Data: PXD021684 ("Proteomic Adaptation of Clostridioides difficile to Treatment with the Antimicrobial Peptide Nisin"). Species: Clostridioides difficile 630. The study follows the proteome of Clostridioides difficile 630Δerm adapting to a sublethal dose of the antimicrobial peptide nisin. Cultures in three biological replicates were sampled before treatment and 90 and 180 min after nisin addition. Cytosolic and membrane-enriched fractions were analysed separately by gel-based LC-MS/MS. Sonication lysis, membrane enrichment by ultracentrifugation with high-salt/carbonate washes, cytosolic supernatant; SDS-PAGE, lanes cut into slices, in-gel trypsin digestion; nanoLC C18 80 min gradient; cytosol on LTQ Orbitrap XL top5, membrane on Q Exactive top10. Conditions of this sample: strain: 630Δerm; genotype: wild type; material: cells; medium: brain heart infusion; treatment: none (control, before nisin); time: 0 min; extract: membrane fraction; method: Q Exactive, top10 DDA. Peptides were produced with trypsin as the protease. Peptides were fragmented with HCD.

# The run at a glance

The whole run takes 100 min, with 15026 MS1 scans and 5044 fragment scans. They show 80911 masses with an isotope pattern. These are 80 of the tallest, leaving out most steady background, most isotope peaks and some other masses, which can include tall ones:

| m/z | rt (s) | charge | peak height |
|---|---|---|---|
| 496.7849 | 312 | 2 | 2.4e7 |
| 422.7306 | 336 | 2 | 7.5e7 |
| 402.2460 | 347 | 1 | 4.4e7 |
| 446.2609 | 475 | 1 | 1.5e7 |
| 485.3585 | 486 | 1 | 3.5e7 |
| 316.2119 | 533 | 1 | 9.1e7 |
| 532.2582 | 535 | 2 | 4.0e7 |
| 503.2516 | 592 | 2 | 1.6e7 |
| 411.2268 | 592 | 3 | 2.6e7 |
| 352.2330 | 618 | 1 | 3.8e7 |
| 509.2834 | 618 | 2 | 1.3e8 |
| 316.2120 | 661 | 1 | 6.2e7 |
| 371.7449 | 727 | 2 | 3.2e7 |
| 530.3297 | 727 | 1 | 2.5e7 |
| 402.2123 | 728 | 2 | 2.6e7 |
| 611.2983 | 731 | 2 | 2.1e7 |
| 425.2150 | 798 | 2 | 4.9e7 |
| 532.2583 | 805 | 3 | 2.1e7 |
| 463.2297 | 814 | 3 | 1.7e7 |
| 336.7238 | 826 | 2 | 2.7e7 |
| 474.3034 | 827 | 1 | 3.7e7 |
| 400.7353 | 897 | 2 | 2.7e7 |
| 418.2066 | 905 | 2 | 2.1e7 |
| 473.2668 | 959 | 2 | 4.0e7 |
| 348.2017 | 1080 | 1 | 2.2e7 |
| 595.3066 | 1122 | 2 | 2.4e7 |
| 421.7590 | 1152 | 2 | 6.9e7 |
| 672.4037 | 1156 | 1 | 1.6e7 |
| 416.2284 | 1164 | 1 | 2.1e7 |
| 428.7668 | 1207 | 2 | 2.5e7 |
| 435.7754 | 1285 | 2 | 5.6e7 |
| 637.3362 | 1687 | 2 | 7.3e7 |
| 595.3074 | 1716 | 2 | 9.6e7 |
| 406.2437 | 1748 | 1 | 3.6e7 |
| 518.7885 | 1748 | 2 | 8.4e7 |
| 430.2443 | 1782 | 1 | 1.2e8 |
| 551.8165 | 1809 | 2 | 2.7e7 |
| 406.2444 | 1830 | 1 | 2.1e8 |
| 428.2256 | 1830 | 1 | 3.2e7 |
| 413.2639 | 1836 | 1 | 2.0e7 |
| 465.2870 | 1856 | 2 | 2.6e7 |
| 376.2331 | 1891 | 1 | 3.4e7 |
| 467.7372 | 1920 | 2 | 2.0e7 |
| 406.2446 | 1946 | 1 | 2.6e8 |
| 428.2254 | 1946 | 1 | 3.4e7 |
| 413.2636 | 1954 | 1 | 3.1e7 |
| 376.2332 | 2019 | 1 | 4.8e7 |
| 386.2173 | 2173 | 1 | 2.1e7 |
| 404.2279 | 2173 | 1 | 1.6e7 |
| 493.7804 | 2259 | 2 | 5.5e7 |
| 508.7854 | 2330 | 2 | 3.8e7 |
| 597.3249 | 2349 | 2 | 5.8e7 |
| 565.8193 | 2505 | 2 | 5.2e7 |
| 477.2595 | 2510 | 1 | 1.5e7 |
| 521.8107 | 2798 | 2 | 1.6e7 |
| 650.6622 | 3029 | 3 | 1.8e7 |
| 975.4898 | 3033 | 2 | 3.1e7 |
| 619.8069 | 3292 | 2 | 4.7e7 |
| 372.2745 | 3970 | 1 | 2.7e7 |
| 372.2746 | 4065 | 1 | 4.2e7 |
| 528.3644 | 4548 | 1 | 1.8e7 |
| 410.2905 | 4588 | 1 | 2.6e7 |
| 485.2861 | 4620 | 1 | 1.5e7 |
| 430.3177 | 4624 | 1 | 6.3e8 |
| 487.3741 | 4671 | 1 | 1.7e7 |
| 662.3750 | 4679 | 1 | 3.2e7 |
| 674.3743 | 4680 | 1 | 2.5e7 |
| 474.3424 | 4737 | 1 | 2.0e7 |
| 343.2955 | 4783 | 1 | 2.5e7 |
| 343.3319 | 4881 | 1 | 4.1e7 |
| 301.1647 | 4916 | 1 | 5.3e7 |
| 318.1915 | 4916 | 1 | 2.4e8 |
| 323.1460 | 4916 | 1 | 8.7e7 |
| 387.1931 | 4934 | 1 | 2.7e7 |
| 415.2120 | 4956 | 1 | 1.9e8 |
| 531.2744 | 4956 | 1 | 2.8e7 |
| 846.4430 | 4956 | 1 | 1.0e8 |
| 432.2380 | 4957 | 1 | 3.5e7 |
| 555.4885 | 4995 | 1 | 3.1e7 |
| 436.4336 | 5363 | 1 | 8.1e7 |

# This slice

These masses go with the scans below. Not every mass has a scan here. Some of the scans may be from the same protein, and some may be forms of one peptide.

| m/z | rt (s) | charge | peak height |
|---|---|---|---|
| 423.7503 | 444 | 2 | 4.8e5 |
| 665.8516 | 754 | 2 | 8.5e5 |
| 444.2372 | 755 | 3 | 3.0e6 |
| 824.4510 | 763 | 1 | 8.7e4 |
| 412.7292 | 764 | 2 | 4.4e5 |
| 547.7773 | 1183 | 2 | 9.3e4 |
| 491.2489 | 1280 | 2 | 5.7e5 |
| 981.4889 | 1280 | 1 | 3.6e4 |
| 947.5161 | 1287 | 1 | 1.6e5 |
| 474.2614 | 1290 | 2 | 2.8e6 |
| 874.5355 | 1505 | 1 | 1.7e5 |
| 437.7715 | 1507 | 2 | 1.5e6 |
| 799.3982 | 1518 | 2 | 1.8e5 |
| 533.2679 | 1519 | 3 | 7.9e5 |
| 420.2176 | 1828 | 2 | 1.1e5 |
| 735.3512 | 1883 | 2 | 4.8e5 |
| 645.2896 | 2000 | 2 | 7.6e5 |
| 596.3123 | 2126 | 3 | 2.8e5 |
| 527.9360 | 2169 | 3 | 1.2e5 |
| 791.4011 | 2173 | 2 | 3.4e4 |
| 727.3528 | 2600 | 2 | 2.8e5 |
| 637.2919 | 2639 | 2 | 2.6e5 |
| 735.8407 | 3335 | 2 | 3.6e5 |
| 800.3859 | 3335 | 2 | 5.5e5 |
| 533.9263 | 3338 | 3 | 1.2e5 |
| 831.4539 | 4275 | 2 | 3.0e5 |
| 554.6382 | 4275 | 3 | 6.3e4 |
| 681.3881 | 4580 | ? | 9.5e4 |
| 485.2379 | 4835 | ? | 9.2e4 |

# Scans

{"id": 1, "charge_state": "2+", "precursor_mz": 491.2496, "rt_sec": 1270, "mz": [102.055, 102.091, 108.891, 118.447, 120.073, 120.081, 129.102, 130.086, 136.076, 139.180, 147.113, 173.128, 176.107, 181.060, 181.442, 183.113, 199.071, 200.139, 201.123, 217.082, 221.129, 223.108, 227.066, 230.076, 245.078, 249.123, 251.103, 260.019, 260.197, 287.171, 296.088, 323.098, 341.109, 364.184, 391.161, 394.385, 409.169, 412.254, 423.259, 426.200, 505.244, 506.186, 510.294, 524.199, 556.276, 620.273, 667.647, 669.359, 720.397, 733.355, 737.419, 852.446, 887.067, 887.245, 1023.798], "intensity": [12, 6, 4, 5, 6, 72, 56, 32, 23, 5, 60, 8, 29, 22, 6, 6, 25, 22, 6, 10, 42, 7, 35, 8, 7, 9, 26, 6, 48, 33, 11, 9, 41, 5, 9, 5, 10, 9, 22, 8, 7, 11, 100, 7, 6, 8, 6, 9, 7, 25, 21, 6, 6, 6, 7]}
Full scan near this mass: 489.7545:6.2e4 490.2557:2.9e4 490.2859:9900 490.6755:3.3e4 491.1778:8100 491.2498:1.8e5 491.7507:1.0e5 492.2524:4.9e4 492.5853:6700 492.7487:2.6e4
Ion assignments:
| m/z | ion |
|---|---|
| 147.113 | y(1) +K |
| 260.197 | y(2) +L |
| 423.259 | y(3) +Y |
| 510.294 | y(4) +S |
| 737.419 | y(6) +NI |
| 852.446 | y(7) +D |
| 245.078 | b(2) +ED |
| 129.102 | y(1)-H2O |
| 130.086 | y(1)-NH3 |
| 720.397 | y(6)-NH3 |
| 227.066 | b(2)-H2O |
| 341.109 | b(3)-H2O |
| 102.055 | a(1) |
| 217.082 | a(2) |
| 173.128 | IS-CO internal |
| 183.113 | IS-H2O internal |
| 201.123 | IS internal |
| 223.108 | SY-CO internal |
| 230.076 | DN internal |
| 251.103 | SY internal |
| 364.184 | ISY internal |
| 136.076 | imm. Y |
Hits:
* EDNISYLK - 0.99
Source protein: Membrane protein (CD630_12840, Q18BE5)

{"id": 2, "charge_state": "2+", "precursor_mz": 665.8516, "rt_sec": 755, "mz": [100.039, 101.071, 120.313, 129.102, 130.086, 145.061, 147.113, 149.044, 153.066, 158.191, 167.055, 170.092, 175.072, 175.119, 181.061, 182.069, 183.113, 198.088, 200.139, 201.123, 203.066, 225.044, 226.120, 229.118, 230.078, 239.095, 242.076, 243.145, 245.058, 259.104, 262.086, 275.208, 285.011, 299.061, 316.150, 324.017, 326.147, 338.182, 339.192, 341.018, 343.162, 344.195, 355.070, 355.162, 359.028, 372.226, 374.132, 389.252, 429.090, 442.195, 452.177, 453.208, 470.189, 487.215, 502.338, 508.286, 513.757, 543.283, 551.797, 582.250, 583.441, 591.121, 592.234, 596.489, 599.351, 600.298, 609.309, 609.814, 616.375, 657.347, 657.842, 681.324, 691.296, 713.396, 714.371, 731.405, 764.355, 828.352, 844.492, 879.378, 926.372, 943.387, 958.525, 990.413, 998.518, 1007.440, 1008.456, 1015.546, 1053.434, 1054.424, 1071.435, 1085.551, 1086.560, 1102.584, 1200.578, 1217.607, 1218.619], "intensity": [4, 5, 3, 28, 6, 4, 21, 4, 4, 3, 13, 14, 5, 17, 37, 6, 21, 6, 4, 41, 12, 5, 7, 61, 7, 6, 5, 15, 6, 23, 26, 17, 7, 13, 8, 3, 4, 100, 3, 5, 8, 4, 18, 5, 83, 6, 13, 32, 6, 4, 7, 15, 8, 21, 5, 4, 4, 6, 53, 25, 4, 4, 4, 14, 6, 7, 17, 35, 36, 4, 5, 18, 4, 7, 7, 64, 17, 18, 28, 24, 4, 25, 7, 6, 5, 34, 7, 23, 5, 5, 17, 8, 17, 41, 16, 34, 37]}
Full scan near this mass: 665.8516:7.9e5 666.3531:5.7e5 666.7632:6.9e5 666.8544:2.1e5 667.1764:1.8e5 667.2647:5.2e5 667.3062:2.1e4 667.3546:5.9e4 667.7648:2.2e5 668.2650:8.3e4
Ion assignments:
| m/z | ion |
|---|---|
| 147.113 | y(1) +K |
| 275.208 | y(2) +K |
| 389.252 | y(3) +N |
| 502.338 | y(4) +I |
| 616.375 | y(5) +N |
| 731.405 | y(6) +D |
| 844.492 | y(7) +I |
| 958.525 | y(8) +N |
| 1015.546 | y(9) +G |
| 508.286 | y(9)++ |
| 1102.584 | y(10) +S |
| 551.797 | y(10)++ |
| 1217.607 | y(11) +D |
| 609.309 | y(11)++ |
| 229.118 | b(2) +ID |
| 316.150 | b(3) +S |
| 487.215 | b(5) +GN |
| 600.298 | b(6) +I |
| 129.102 | y(1)-H2O |
| 130.086 | y(1)-NH3 |
| 372.226 | y(3)-NH3 |
| 599.351 | y(5)-NH3 |
| 713.396 | y(6)-H2O |
| 714.371 | y(6)-NH3 |
| 998.518 | y(9)-NH3 |
| 1085.551 | y(10)-NH3 |
| 543.283 | y(10)-NH3++ |
| 1200.578 | y(11)-NH3 |
| 355.162 | b(4)-H2O |
| 470.189 | b(5)-NH3 |
| 201.123 | a(2) |
| 657.347 | parent-NH3++ |
| 259.104 | SGN internal |
| 343.162 | NID internal |
| 374.132 | DSGN internal |
| 1218.619 | y(11) M+1 |
Hits:
* IDSGNIDNINKK - 0.99
Source protein: Membrane protein (CD630_12840, Q18BE5)

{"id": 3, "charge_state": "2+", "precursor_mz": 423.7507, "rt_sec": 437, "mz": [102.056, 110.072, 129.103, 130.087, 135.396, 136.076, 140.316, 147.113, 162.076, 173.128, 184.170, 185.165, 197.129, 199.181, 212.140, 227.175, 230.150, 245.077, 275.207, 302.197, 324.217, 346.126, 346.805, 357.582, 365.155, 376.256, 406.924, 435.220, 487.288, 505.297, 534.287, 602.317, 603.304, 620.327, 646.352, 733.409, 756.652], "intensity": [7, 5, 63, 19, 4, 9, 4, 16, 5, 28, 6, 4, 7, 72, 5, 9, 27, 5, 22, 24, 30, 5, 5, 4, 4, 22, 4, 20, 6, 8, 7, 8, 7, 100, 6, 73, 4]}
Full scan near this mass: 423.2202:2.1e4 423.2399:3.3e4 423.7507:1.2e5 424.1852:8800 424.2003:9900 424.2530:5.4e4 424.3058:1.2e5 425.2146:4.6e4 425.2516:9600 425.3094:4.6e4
Ion assignments:
| m/z | ion |
|---|---|
| 147.113 | y(1) +K |
| 275.207 | y(2) +K |
| 376.256 | y(3) +T |
| 505.297 | y(4) +E |
| 620.327 | y(5) +D |
| 733.409 | y(6) +L |
| 227.175 | b(2) +LL |
| 129.103 | y(1)-H2O |
| 130.087 | y(1)-NH3 |
| 487.288 | y(4)-H2O |
| 602.317 | y(5)-H2O |
| 603.304 | y(5)-NH3 |
| 199.181 | a(2) |
| 212.140 | TK-H2O internal |
| 230.150 | TK internal |
| 245.077 | DE internal |
| 346.126 | DET internal |
| 102.056 | imm. E |
Hits:
* LLDETKK - 0.99
Source protein: Membrane protein (CD630_12840, Q18BE5)

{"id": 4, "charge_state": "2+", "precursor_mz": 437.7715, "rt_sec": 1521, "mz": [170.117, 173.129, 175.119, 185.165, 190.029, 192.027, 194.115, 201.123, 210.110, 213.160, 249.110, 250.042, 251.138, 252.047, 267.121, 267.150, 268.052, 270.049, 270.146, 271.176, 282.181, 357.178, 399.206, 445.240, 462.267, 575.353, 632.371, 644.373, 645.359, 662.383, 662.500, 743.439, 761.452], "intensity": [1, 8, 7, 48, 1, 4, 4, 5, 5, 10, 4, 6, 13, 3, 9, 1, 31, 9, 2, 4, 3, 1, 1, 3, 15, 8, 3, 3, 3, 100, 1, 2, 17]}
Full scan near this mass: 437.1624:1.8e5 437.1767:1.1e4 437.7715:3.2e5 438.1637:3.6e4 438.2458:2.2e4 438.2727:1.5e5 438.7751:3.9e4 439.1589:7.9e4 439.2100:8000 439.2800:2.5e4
Ion assignments:
| m/z | ion |
|---|---|
| 175.119 | y(1) +R |
| 462.267 | y(4) +SSI |
| 575.353 | y(5) +I |
| 662.383 | y(6) +S |
| 761.452 | y(7) +V |
| 213.160 | b(2) +IV |
| 271.176 | y(2)-NH3 |
| 445.240 | y(4)-NH3 |
| 644.373 | y(6)-H2O |
| 645.359 | y(6)-NH3 |
| 743.439 | y(7)-H2O |
| 282.181 | b(3)-H2O |
| 185.165 | a(2) |
| 173.129 | SI-CO internal |
| 201.123 | SI internal |
Hits:
* IVSISSIR - 0.99
Source protein: Membrane protein (CD630_12840, Q18BE5)

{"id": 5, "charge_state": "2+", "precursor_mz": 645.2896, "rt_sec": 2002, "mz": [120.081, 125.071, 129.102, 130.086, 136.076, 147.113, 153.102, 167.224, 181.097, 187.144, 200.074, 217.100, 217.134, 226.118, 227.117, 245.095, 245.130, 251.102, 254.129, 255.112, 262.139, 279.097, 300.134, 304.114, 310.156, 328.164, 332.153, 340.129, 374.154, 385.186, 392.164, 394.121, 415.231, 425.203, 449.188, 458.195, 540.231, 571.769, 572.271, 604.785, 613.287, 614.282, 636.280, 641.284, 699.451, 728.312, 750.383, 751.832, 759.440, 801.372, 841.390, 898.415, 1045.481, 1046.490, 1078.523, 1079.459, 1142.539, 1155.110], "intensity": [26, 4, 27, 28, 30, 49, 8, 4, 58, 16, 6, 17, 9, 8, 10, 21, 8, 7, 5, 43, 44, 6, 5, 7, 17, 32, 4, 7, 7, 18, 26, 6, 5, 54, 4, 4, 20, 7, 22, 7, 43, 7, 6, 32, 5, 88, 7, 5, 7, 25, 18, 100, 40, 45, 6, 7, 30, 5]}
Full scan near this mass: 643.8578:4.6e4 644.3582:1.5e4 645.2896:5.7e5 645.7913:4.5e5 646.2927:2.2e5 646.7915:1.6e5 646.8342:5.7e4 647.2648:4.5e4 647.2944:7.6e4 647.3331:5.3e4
Ion assignments:
| m/z | ion |
|---|---|
| 147.113 | y(1) +K |
| 262.139 | y(2) +D |
| 425.203 | y(3) +Y |
| 540.231 | y(4) +D |
| 641.284 | y(5) +T |
| 728.312 | y(6) +S |
| 841.390 | y(7) +I |
| 898.415 | y(8) +G |
| 1045.481 | y(9) +F |
| 1142.539 | y(10) +P |
| 571.769 | y(10)++ |
| 245.095 | b(2) +M[+15.9949]P |
| 392.164 | b(3) +F |
| 449.188 | b(4) +G |
| 129.102 | y(1)-H2O |
| 130.086 | y(1)-NH3 |
| 181.097 | b(2)-CH4SO |
| 328.164 | b(3)-CH4SO |
| 374.154 | b(3)-H2O |
| 385.186 | b(4)-CH4SO |
| 801.372 | b(8)-CH4SO |
| 217.100 | a(2) |
| 613.287 | parent-CH4SO++ |
| 636.280 | parent-H2O++ |
| 217.134 | PF-CO internal |
| 245.130 | PF internal |
| 251.102 | DY-CO internal |
| 279.097 | DY internal |
| 304.114 | STD internal |
| 394.121 | DYD internal |
| 415.231 | PFGI internal |
| 120.081 | imm. F |
| 136.076 | imm. Y |
| 1046.490 | y(9) M+1 |
Hits:
* M[+15.9949]PFGISTDYDK - 0.99
Source protein: Membrane protein (CD630_12840, Q18BE5)

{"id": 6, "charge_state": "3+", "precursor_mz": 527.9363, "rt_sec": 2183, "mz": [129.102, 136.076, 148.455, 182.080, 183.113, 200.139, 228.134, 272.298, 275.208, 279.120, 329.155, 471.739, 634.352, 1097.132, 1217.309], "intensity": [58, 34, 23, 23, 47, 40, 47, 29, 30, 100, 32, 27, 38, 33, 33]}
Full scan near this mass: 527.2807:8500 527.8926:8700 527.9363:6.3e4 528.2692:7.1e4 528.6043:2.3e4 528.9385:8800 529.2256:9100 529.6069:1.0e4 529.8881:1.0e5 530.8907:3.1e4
Ion assignments:
| m/z | ion |
|---|---|
| 275.208 | y(2) +KK |
| 634.352 | y(5) +DIM |
| 228.134 | b(2) +LN |
| 129.102 | y(1)-H2O |
| 200.139 | a(2) |
| 136.076 | imm. Y |
Hits:
* LNLNDNTYDIMKK - 0.90
Source protein: Membrane protein (CD630_12840, Q18BE5)

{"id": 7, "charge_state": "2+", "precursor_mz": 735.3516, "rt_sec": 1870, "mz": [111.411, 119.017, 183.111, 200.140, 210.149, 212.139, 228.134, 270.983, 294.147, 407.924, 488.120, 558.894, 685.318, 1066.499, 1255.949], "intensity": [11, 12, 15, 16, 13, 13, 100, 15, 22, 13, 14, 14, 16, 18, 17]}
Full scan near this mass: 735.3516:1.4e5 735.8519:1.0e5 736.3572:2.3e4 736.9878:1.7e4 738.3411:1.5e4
Ion assignments:
| m/z | ion |
|---|---|
| 294.147 | y(2) +M[+15.9949]K |
| 685.318 | y(5) +YDI |
| 228.134 | b(2) +LN |
| 200.140 | a(2) |
Hits:
* LNLNDNTYDIM[+15.9949]K - 0.90
Source protein: Membrane protein (CD630_12840, Q18BE5)

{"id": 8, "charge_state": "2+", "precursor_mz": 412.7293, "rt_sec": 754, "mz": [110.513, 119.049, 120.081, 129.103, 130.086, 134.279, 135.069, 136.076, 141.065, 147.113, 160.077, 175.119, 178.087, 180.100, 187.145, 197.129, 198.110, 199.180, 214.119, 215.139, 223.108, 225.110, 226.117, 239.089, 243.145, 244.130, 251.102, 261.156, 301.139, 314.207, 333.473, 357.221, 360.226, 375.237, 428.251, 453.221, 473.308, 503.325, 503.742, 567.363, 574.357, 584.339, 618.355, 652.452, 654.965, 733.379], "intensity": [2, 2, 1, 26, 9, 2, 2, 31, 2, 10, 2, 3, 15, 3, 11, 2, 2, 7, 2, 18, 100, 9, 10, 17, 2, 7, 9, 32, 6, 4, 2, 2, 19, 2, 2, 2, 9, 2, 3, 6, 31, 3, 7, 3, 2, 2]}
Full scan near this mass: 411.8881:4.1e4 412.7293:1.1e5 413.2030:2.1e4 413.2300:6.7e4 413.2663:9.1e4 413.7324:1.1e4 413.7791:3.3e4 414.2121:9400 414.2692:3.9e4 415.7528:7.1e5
Ion assignments:
| m/z | ion |
|---|---|
| 147.113 | y(1) +K |
| 261.156 | y(2) +N |
| 360.226 | y(3) +V |
| 473.308 | y(4) +L |
| 574.357 | y(5) +T |
| 251.102 | b(2) +SY |
| 129.103 | y(1)-H2O |
| 130.086 | y(1)-NH3 |
| 243.145 | y(2)-H2O |
| 244.130 | y(2)-NH3 |
| 223.108 | a(2) |
| 187.145 | TL-CO internal |
| 197.129 | TL-H2O internal |
| 214.119 | VN internal |
| 215.139 | TL internal |
| 314.207 | TLV internal |
| 428.251 | TLVN internal |
| 136.076 | imm. Y |
Hits:
* SYTLVNK - 0.98
Source protein: Membrane protein (CD630_12840, Q18BE5)

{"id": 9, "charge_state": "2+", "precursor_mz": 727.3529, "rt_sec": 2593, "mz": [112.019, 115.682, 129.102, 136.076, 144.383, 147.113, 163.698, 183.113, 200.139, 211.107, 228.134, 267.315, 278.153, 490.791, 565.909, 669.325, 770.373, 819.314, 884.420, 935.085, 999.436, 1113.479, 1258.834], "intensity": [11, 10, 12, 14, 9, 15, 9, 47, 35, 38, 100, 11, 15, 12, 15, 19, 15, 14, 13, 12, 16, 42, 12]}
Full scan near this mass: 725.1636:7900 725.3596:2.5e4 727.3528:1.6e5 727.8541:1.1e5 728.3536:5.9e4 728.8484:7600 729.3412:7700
Relative to scan 7, the neutral mass is about 16.00 Da lighter. Shared peaks include that scan's b(2). Shifted by that mass: that scan's y(2) to 278.153, y(5) to 669.325.
Ion assignments:
| m/z | ion |
|---|---|
| 147.113 | y(1) +K |
| 278.153 | y(2) +M |
| 669.325 | y(5) +YDI |
| 770.373 | y(6) +T |
| 884.420 | y(7) +N |
| 999.436 | y(8) +D |
| 1113.479 | y(9) +N |
| 228.134 | b(2) +LN |
| 129.102 | y(1)-H2O |
| 211.107 | b(2)-NH3 |
| 200.139 | a(2) |
| 136.076 | imm. Y |
Hits:
* LNLNDNTYDIMK - 0.99
Source protein: Membrane protein (CD630_12840, Q18BE5)

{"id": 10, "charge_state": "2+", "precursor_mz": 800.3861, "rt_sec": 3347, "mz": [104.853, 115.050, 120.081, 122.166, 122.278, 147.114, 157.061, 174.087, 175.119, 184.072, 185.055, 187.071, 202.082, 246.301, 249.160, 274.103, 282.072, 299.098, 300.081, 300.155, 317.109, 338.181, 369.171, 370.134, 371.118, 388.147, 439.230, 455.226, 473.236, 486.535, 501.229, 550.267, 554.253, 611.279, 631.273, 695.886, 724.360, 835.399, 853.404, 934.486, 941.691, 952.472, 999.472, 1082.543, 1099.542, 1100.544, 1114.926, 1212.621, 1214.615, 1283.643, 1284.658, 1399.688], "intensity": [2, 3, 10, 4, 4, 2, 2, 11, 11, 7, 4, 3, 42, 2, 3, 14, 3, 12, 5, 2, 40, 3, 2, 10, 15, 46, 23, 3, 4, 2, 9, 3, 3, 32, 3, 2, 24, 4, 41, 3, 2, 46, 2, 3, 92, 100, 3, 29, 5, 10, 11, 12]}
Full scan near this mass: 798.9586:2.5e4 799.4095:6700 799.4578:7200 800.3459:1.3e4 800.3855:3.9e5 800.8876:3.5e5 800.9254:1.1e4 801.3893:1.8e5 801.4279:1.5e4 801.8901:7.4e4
Ion assignments:
| m/z | ion |
|---|---|
| 175.119 | y(1) +R |
| 338.181 | y(2) +Y |
| 439.230 | y(3) +T |
| 554.253 | y(4) +D |
| 611.279 | y(5) +G |
| 724.360 | y(6) +L |
| 853.404 | y(7) +E |
| 952.472 | y(8) +V |
| 1099.542 | y(9) +F |
| 1212.621 | y(10) +I |
| 202.082 | b(2) +NS |
| 317.109 | b(3) +D |
| 388.147 | b(4) +A |
| 501.229 | b(5) +I |
| 835.399 | y(7)-H2O |
| 184.072 | b(2)-H2O |
| 185.055 | b(2)-NH3 |
| 299.098 | b(3)-H2O |
| 300.081 | b(3)-NH3 |
| 370.134 | b(4)-H2O |
| 371.118 | b(4)-NH3 |
| 631.273 | b(6)-NH3 |
| 174.087 | a(2) |
| 473.236 | a(5) |
| 187.071 | DA internal |
| 274.103 | SDA internal |
| 300.155 | DAI internal |
| 120.081 | imm. F |
| 1100.544 | y(9) M+1 |
Hits:
* NSDAIFVELGDTYR - 0.99
Source protein: Membrane protein (CD630_12840, Q18BE5)

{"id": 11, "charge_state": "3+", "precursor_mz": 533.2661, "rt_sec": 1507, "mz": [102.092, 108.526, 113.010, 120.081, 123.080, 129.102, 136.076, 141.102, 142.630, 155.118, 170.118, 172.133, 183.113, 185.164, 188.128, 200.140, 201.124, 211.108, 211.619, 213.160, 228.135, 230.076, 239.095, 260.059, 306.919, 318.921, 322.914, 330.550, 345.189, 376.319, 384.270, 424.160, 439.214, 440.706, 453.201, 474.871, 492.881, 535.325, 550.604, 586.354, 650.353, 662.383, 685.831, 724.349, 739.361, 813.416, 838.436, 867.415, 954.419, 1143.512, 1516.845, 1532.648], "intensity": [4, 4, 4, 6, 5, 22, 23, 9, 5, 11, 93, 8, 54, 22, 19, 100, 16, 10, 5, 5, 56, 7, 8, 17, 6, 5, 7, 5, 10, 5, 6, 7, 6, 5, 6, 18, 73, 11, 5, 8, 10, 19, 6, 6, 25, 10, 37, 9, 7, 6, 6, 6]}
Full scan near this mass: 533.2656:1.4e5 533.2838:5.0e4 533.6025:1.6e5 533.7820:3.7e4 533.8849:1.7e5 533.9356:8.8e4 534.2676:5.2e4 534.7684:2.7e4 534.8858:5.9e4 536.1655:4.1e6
Ion assignments:
| m/z | ion |
|---|---|
| 535.325 | y(4) |
| 650.353 | y(5) +D |
| 813.416 | y(6) +Y |
| 685.831 | y(11)++ |
| 228.135 | b(2) +LN |
| 129.102 | y(1)-H2O |
| 586.354 | y(5)-CH4SO |
| 211.108 | b(2)-NH3 |
| 200.140 | a(2) |
| 136.076 | imm. Y |
Hits:
* LNLNDNTYDIM[+15.9949]KK - 0.90
Source protein: Membrane protein (CD630_12840, Q18BE5)

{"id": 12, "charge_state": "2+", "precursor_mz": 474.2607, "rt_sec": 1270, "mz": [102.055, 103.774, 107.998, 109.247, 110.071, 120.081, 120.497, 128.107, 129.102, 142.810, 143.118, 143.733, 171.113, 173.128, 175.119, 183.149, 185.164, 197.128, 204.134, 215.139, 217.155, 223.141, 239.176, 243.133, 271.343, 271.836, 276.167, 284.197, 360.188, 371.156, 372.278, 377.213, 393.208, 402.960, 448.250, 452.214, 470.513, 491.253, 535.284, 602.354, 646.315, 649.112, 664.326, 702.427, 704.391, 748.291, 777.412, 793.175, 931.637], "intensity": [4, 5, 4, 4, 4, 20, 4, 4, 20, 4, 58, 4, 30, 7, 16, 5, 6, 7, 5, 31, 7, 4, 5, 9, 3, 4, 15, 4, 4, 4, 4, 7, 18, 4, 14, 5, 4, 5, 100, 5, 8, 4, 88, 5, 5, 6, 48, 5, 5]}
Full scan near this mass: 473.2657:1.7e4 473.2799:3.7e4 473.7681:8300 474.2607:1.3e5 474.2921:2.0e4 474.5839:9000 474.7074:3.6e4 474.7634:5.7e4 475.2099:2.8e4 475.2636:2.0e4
Ion assignments:
| m/z | ion |
|---|---|
| 175.119 | y(1) +R |
| 276.167 | y(2) +T |
| 377.213 | y(3) +T |
| 448.250 | y(4) +A |
| 535.284 | y(5) +S |
| 664.326 | y(6) +E |
| 777.412 | y(7) +L |
| 171.113 | b(2) +GL |
| 284.197 | b(3) +L |
| 360.188 | y(3)-NH3 |
| 646.315 | y(6)-H2O |
| 143.118 | a(2) |
| 215.139 | LE-CO internal |
| 243.133 | LE internal |
| 102.055 | imm. E |
Hits:
* GLLESATTR - 0.99
Source protein: Membrane protein (CD630_12840, Q18BE5)

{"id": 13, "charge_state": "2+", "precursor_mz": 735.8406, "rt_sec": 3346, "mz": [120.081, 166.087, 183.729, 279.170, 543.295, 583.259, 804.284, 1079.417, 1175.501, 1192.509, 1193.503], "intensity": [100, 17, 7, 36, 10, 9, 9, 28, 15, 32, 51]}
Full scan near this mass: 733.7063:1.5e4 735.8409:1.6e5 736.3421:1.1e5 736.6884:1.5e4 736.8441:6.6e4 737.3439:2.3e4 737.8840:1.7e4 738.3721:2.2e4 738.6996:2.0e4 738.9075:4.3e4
Ion assignments:
| m/z | ion |
|---|---|
| 166.087 | y(1) +F |
| 279.170 | y(2) +L |
| 1079.417 | b(11) |
| 1192.509 | b(12) +L |
| 1175.501 | b(12)-NH3 |
| 120.081 | imm. F |
Hits:
* FGDESDKEGGGLLF - 0.60
* something else - 0.40
Source protein: ABC-type transport system,spermidine/putrescine permease (potB, Q18AM7), if the peptide is right

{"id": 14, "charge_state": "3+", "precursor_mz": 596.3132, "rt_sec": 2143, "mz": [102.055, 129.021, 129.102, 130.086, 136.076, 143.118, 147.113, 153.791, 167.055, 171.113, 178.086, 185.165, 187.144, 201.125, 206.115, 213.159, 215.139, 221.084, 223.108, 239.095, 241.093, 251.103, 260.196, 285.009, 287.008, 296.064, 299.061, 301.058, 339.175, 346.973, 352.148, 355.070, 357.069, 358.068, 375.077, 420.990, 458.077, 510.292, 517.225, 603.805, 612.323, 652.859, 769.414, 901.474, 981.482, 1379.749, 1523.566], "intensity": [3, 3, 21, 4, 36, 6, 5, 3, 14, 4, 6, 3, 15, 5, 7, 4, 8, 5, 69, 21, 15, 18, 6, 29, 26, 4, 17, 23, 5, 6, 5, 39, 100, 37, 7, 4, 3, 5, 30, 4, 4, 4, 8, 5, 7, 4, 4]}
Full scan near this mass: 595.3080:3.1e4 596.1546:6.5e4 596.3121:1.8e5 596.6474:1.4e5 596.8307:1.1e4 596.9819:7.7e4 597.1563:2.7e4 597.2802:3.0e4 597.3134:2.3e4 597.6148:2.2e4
Compared with scan 1, this peptide measures about 805.43 Da heavier. The peaks in common include that scan's y(1), y(2) and y(4).
Ion assignments:
| m/z | ion |
|---|---|
| 147.113 | y(1) +K |
| 260.196 | y(2) +L |
| 510.292 | y(4) +SY |
| 981.482 | y(8) |
| 612.323 | y(10)++ +NK |
| 251.103 | b(2) +SY |
| 352.148 | b(3) +T |
| 129.102 | y(1)-H2O |
| 130.086 | y(1)-NH3 |
| 603.805 | y(10)-NH3++ |
| 223.108 | a(2) |
| 102.055 | imm. E |
| 136.076 | imm. Y |
Hits:
* SYTLVNKEDNISYLK - 0.99
Source protein: Membrane protein (CD630_12840, Q18BE5)

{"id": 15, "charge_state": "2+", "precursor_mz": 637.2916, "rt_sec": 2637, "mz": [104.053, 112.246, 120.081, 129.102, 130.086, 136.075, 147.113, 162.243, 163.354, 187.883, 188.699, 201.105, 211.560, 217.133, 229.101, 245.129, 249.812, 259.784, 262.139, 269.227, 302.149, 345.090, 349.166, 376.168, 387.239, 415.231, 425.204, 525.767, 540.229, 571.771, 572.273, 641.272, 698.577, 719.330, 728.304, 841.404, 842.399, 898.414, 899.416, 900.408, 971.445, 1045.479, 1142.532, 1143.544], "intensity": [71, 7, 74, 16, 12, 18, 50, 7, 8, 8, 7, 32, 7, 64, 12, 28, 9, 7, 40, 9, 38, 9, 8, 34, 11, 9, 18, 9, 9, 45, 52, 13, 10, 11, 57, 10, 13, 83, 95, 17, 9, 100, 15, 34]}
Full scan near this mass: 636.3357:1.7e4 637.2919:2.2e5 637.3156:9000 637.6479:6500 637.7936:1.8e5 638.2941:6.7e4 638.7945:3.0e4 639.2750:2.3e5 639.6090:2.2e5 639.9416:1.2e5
Compared with scan 5, this peptide measures about 16.00 Da lighter. Shared peaks include scan 5's y(3), y(4), y(5), y(6), y(8), y(9), y(10) and y(10)++. Shifted by that mass: that scan's b(2) to 229.101, b(3) to 376.168.
Ion assignments:
| m/z | ion |
|---|---|
| 147.113 | y(1) +K |
| 262.139 | y(2) +D |
| 425.204 | y(3) +Y |
| 540.229 | y(4) +D |
| 641.272 | y(5) +T |
| 728.304 | y(6) +S |
| 898.414 | y(8) +GI |
| 1045.479 | y(9) +F |
| 1142.532 | y(10) +P |
| 571.771 | y(10)++ |
| 229.101 | b(2) +MP |
| 376.168 | b(3) +F |
| 129.102 | y(1)-H2O |
| 130.086 | y(1)-NH3 |
| 201.105 | a(2) |
| 217.133 | PF-CO internal |
| 245.129 | PF internal |
| 302.149 | PFG internal |
| 415.231 | PFGI internal |
| 104.053 | imm. M |
| 120.081 | imm. F |
| 136.075 | imm. Y |
| 572.273 | y(10)++ M+1 |
| 899.416 | y(8) M+1 |
Hits:
* MPFGISTDYDK - 0.99
Source protein: Membrane protein (CD630_12840, Q18BE5)

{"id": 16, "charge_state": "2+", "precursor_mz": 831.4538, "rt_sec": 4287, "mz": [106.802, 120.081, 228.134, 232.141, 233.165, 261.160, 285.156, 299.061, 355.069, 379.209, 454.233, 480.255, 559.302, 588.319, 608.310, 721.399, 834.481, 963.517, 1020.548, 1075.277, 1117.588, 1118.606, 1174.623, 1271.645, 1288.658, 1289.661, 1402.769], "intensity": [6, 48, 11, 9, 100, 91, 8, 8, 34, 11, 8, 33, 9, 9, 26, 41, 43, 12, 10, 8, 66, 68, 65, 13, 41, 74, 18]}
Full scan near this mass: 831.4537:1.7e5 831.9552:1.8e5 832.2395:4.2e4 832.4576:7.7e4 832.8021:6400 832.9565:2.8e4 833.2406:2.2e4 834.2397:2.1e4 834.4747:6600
Ion assignments:
| m/z | ion |
|---|---|
| 232.141 | y(2) +GR |
| 379.209 | y(3) +F |
| 480.255 | y(4) +T |
| 608.310 | y(5) +Q |
| 721.399 | y(6) +L |
| 834.481 | y(7) +I |
| 963.517 | y(8) +E |
| 1020.548 | y(9) +G |
| 1117.588 | y(10) +P |
| 559.302 | y(10)++ |
| 1174.623 | y(11) +G |
| 1288.658 | y(12) +N |
| 261.160 | b(2) +IF |
| 1271.645 | y(12)-NH3 |
| 233.165 | a(2) |
| 228.134 | LN internal |
| 285.156 | LNG internal |
| 120.081 | imm. F |
Hits:
* IFLNGPGEILQTFGR - 0.99
Source protein: Membrane protein (CD630_12840, Q18BE5)

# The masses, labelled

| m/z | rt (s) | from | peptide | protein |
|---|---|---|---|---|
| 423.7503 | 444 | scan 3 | LLDETKK | Membrane protein (Q18BE5) |
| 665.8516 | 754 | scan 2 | IDSGNIDNINKK | Membrane protein (Q18BE5) |
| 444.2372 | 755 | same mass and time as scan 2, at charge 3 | IDSGNIDNINKK | Membrane protein (Q18BE5) |
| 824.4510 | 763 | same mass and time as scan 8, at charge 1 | SYTLVNK | Membrane protein (Q18BE5) |
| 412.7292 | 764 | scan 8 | SYTLVNK | Membrane protein (Q18BE5) |
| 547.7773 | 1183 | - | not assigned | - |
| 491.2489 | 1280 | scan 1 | EDNISYLK | Membrane protein (Q18BE5) |
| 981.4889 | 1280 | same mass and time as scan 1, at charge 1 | EDNISYLK | Membrane protein (Q18BE5) |
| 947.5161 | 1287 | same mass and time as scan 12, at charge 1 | GLLESATTR | Membrane protein (Q18BE5) |
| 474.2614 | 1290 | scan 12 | GLLESATTR | Membrane protein (Q18BE5) |
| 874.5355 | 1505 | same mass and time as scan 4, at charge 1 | IVSISSIR | Membrane protein (Q18BE5) |
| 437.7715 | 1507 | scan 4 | IVSISSIR | Membrane protein (Q18BE5) |
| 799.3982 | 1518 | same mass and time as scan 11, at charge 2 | LNLNDNTYDIM[+15.9949]KK | Membrane protein (Q18BE5) |
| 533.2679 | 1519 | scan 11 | LNLNDNTYDIM[+15.9949]KK | Membrane protein (Q18BE5) |
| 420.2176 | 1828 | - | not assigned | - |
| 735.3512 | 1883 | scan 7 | LNLNDNTYDIM[+15.9949]K | Membrane protein (Q18BE5) |
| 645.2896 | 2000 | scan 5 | M[+15.9949]PFGISTDYDK | Membrane protein (Q18BE5) |
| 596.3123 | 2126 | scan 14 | SYTLVNKEDNISYLK | Membrane protein (Q18BE5) |
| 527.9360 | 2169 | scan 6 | LNLNDNTYDIMKK | Membrane protein (Q18BE5) |
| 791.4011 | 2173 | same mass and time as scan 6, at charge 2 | LNLNDNTYDIMKK | Membrane protein (Q18BE5) |
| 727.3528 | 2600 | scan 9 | LNLNDNTYDIMK | Membrane protein (Q18BE5) |
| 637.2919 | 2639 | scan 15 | MPFGISTDYDK | Membrane protein (Q18BE5) |
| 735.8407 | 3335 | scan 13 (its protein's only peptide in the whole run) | FGDESDKEGGGLLF (uncertain) | potB, if the peptide is right (rests on one peptide) |
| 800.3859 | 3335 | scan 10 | NSDAIFVELGDTYR | Membrane protein (Q18BE5) |
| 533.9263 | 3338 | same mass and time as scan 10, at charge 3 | NSDAIFVELGDTYR | Membrane protein (Q18BE5) |
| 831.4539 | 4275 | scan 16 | IFLNGPGEILQTFGR | Membrane protein (Q18BE5) |
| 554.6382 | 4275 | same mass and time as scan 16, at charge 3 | IFLNGPGEILQTFGR | Membrane protein (Q18BE5) |
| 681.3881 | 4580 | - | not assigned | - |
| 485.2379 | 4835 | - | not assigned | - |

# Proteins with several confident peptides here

- Scans 1, 2, 3, 4, 5, 6, 7, 8, 9, 10, 11, 12, 14, 15 and 16: 12 peptides of Membrane protein (CD630_12840, Q18BE5). These scans cover residues 185-196, 200-217, 221-234, 240-252, 305-313, 342-356, 362-369 and 613-627 of its 723 residues.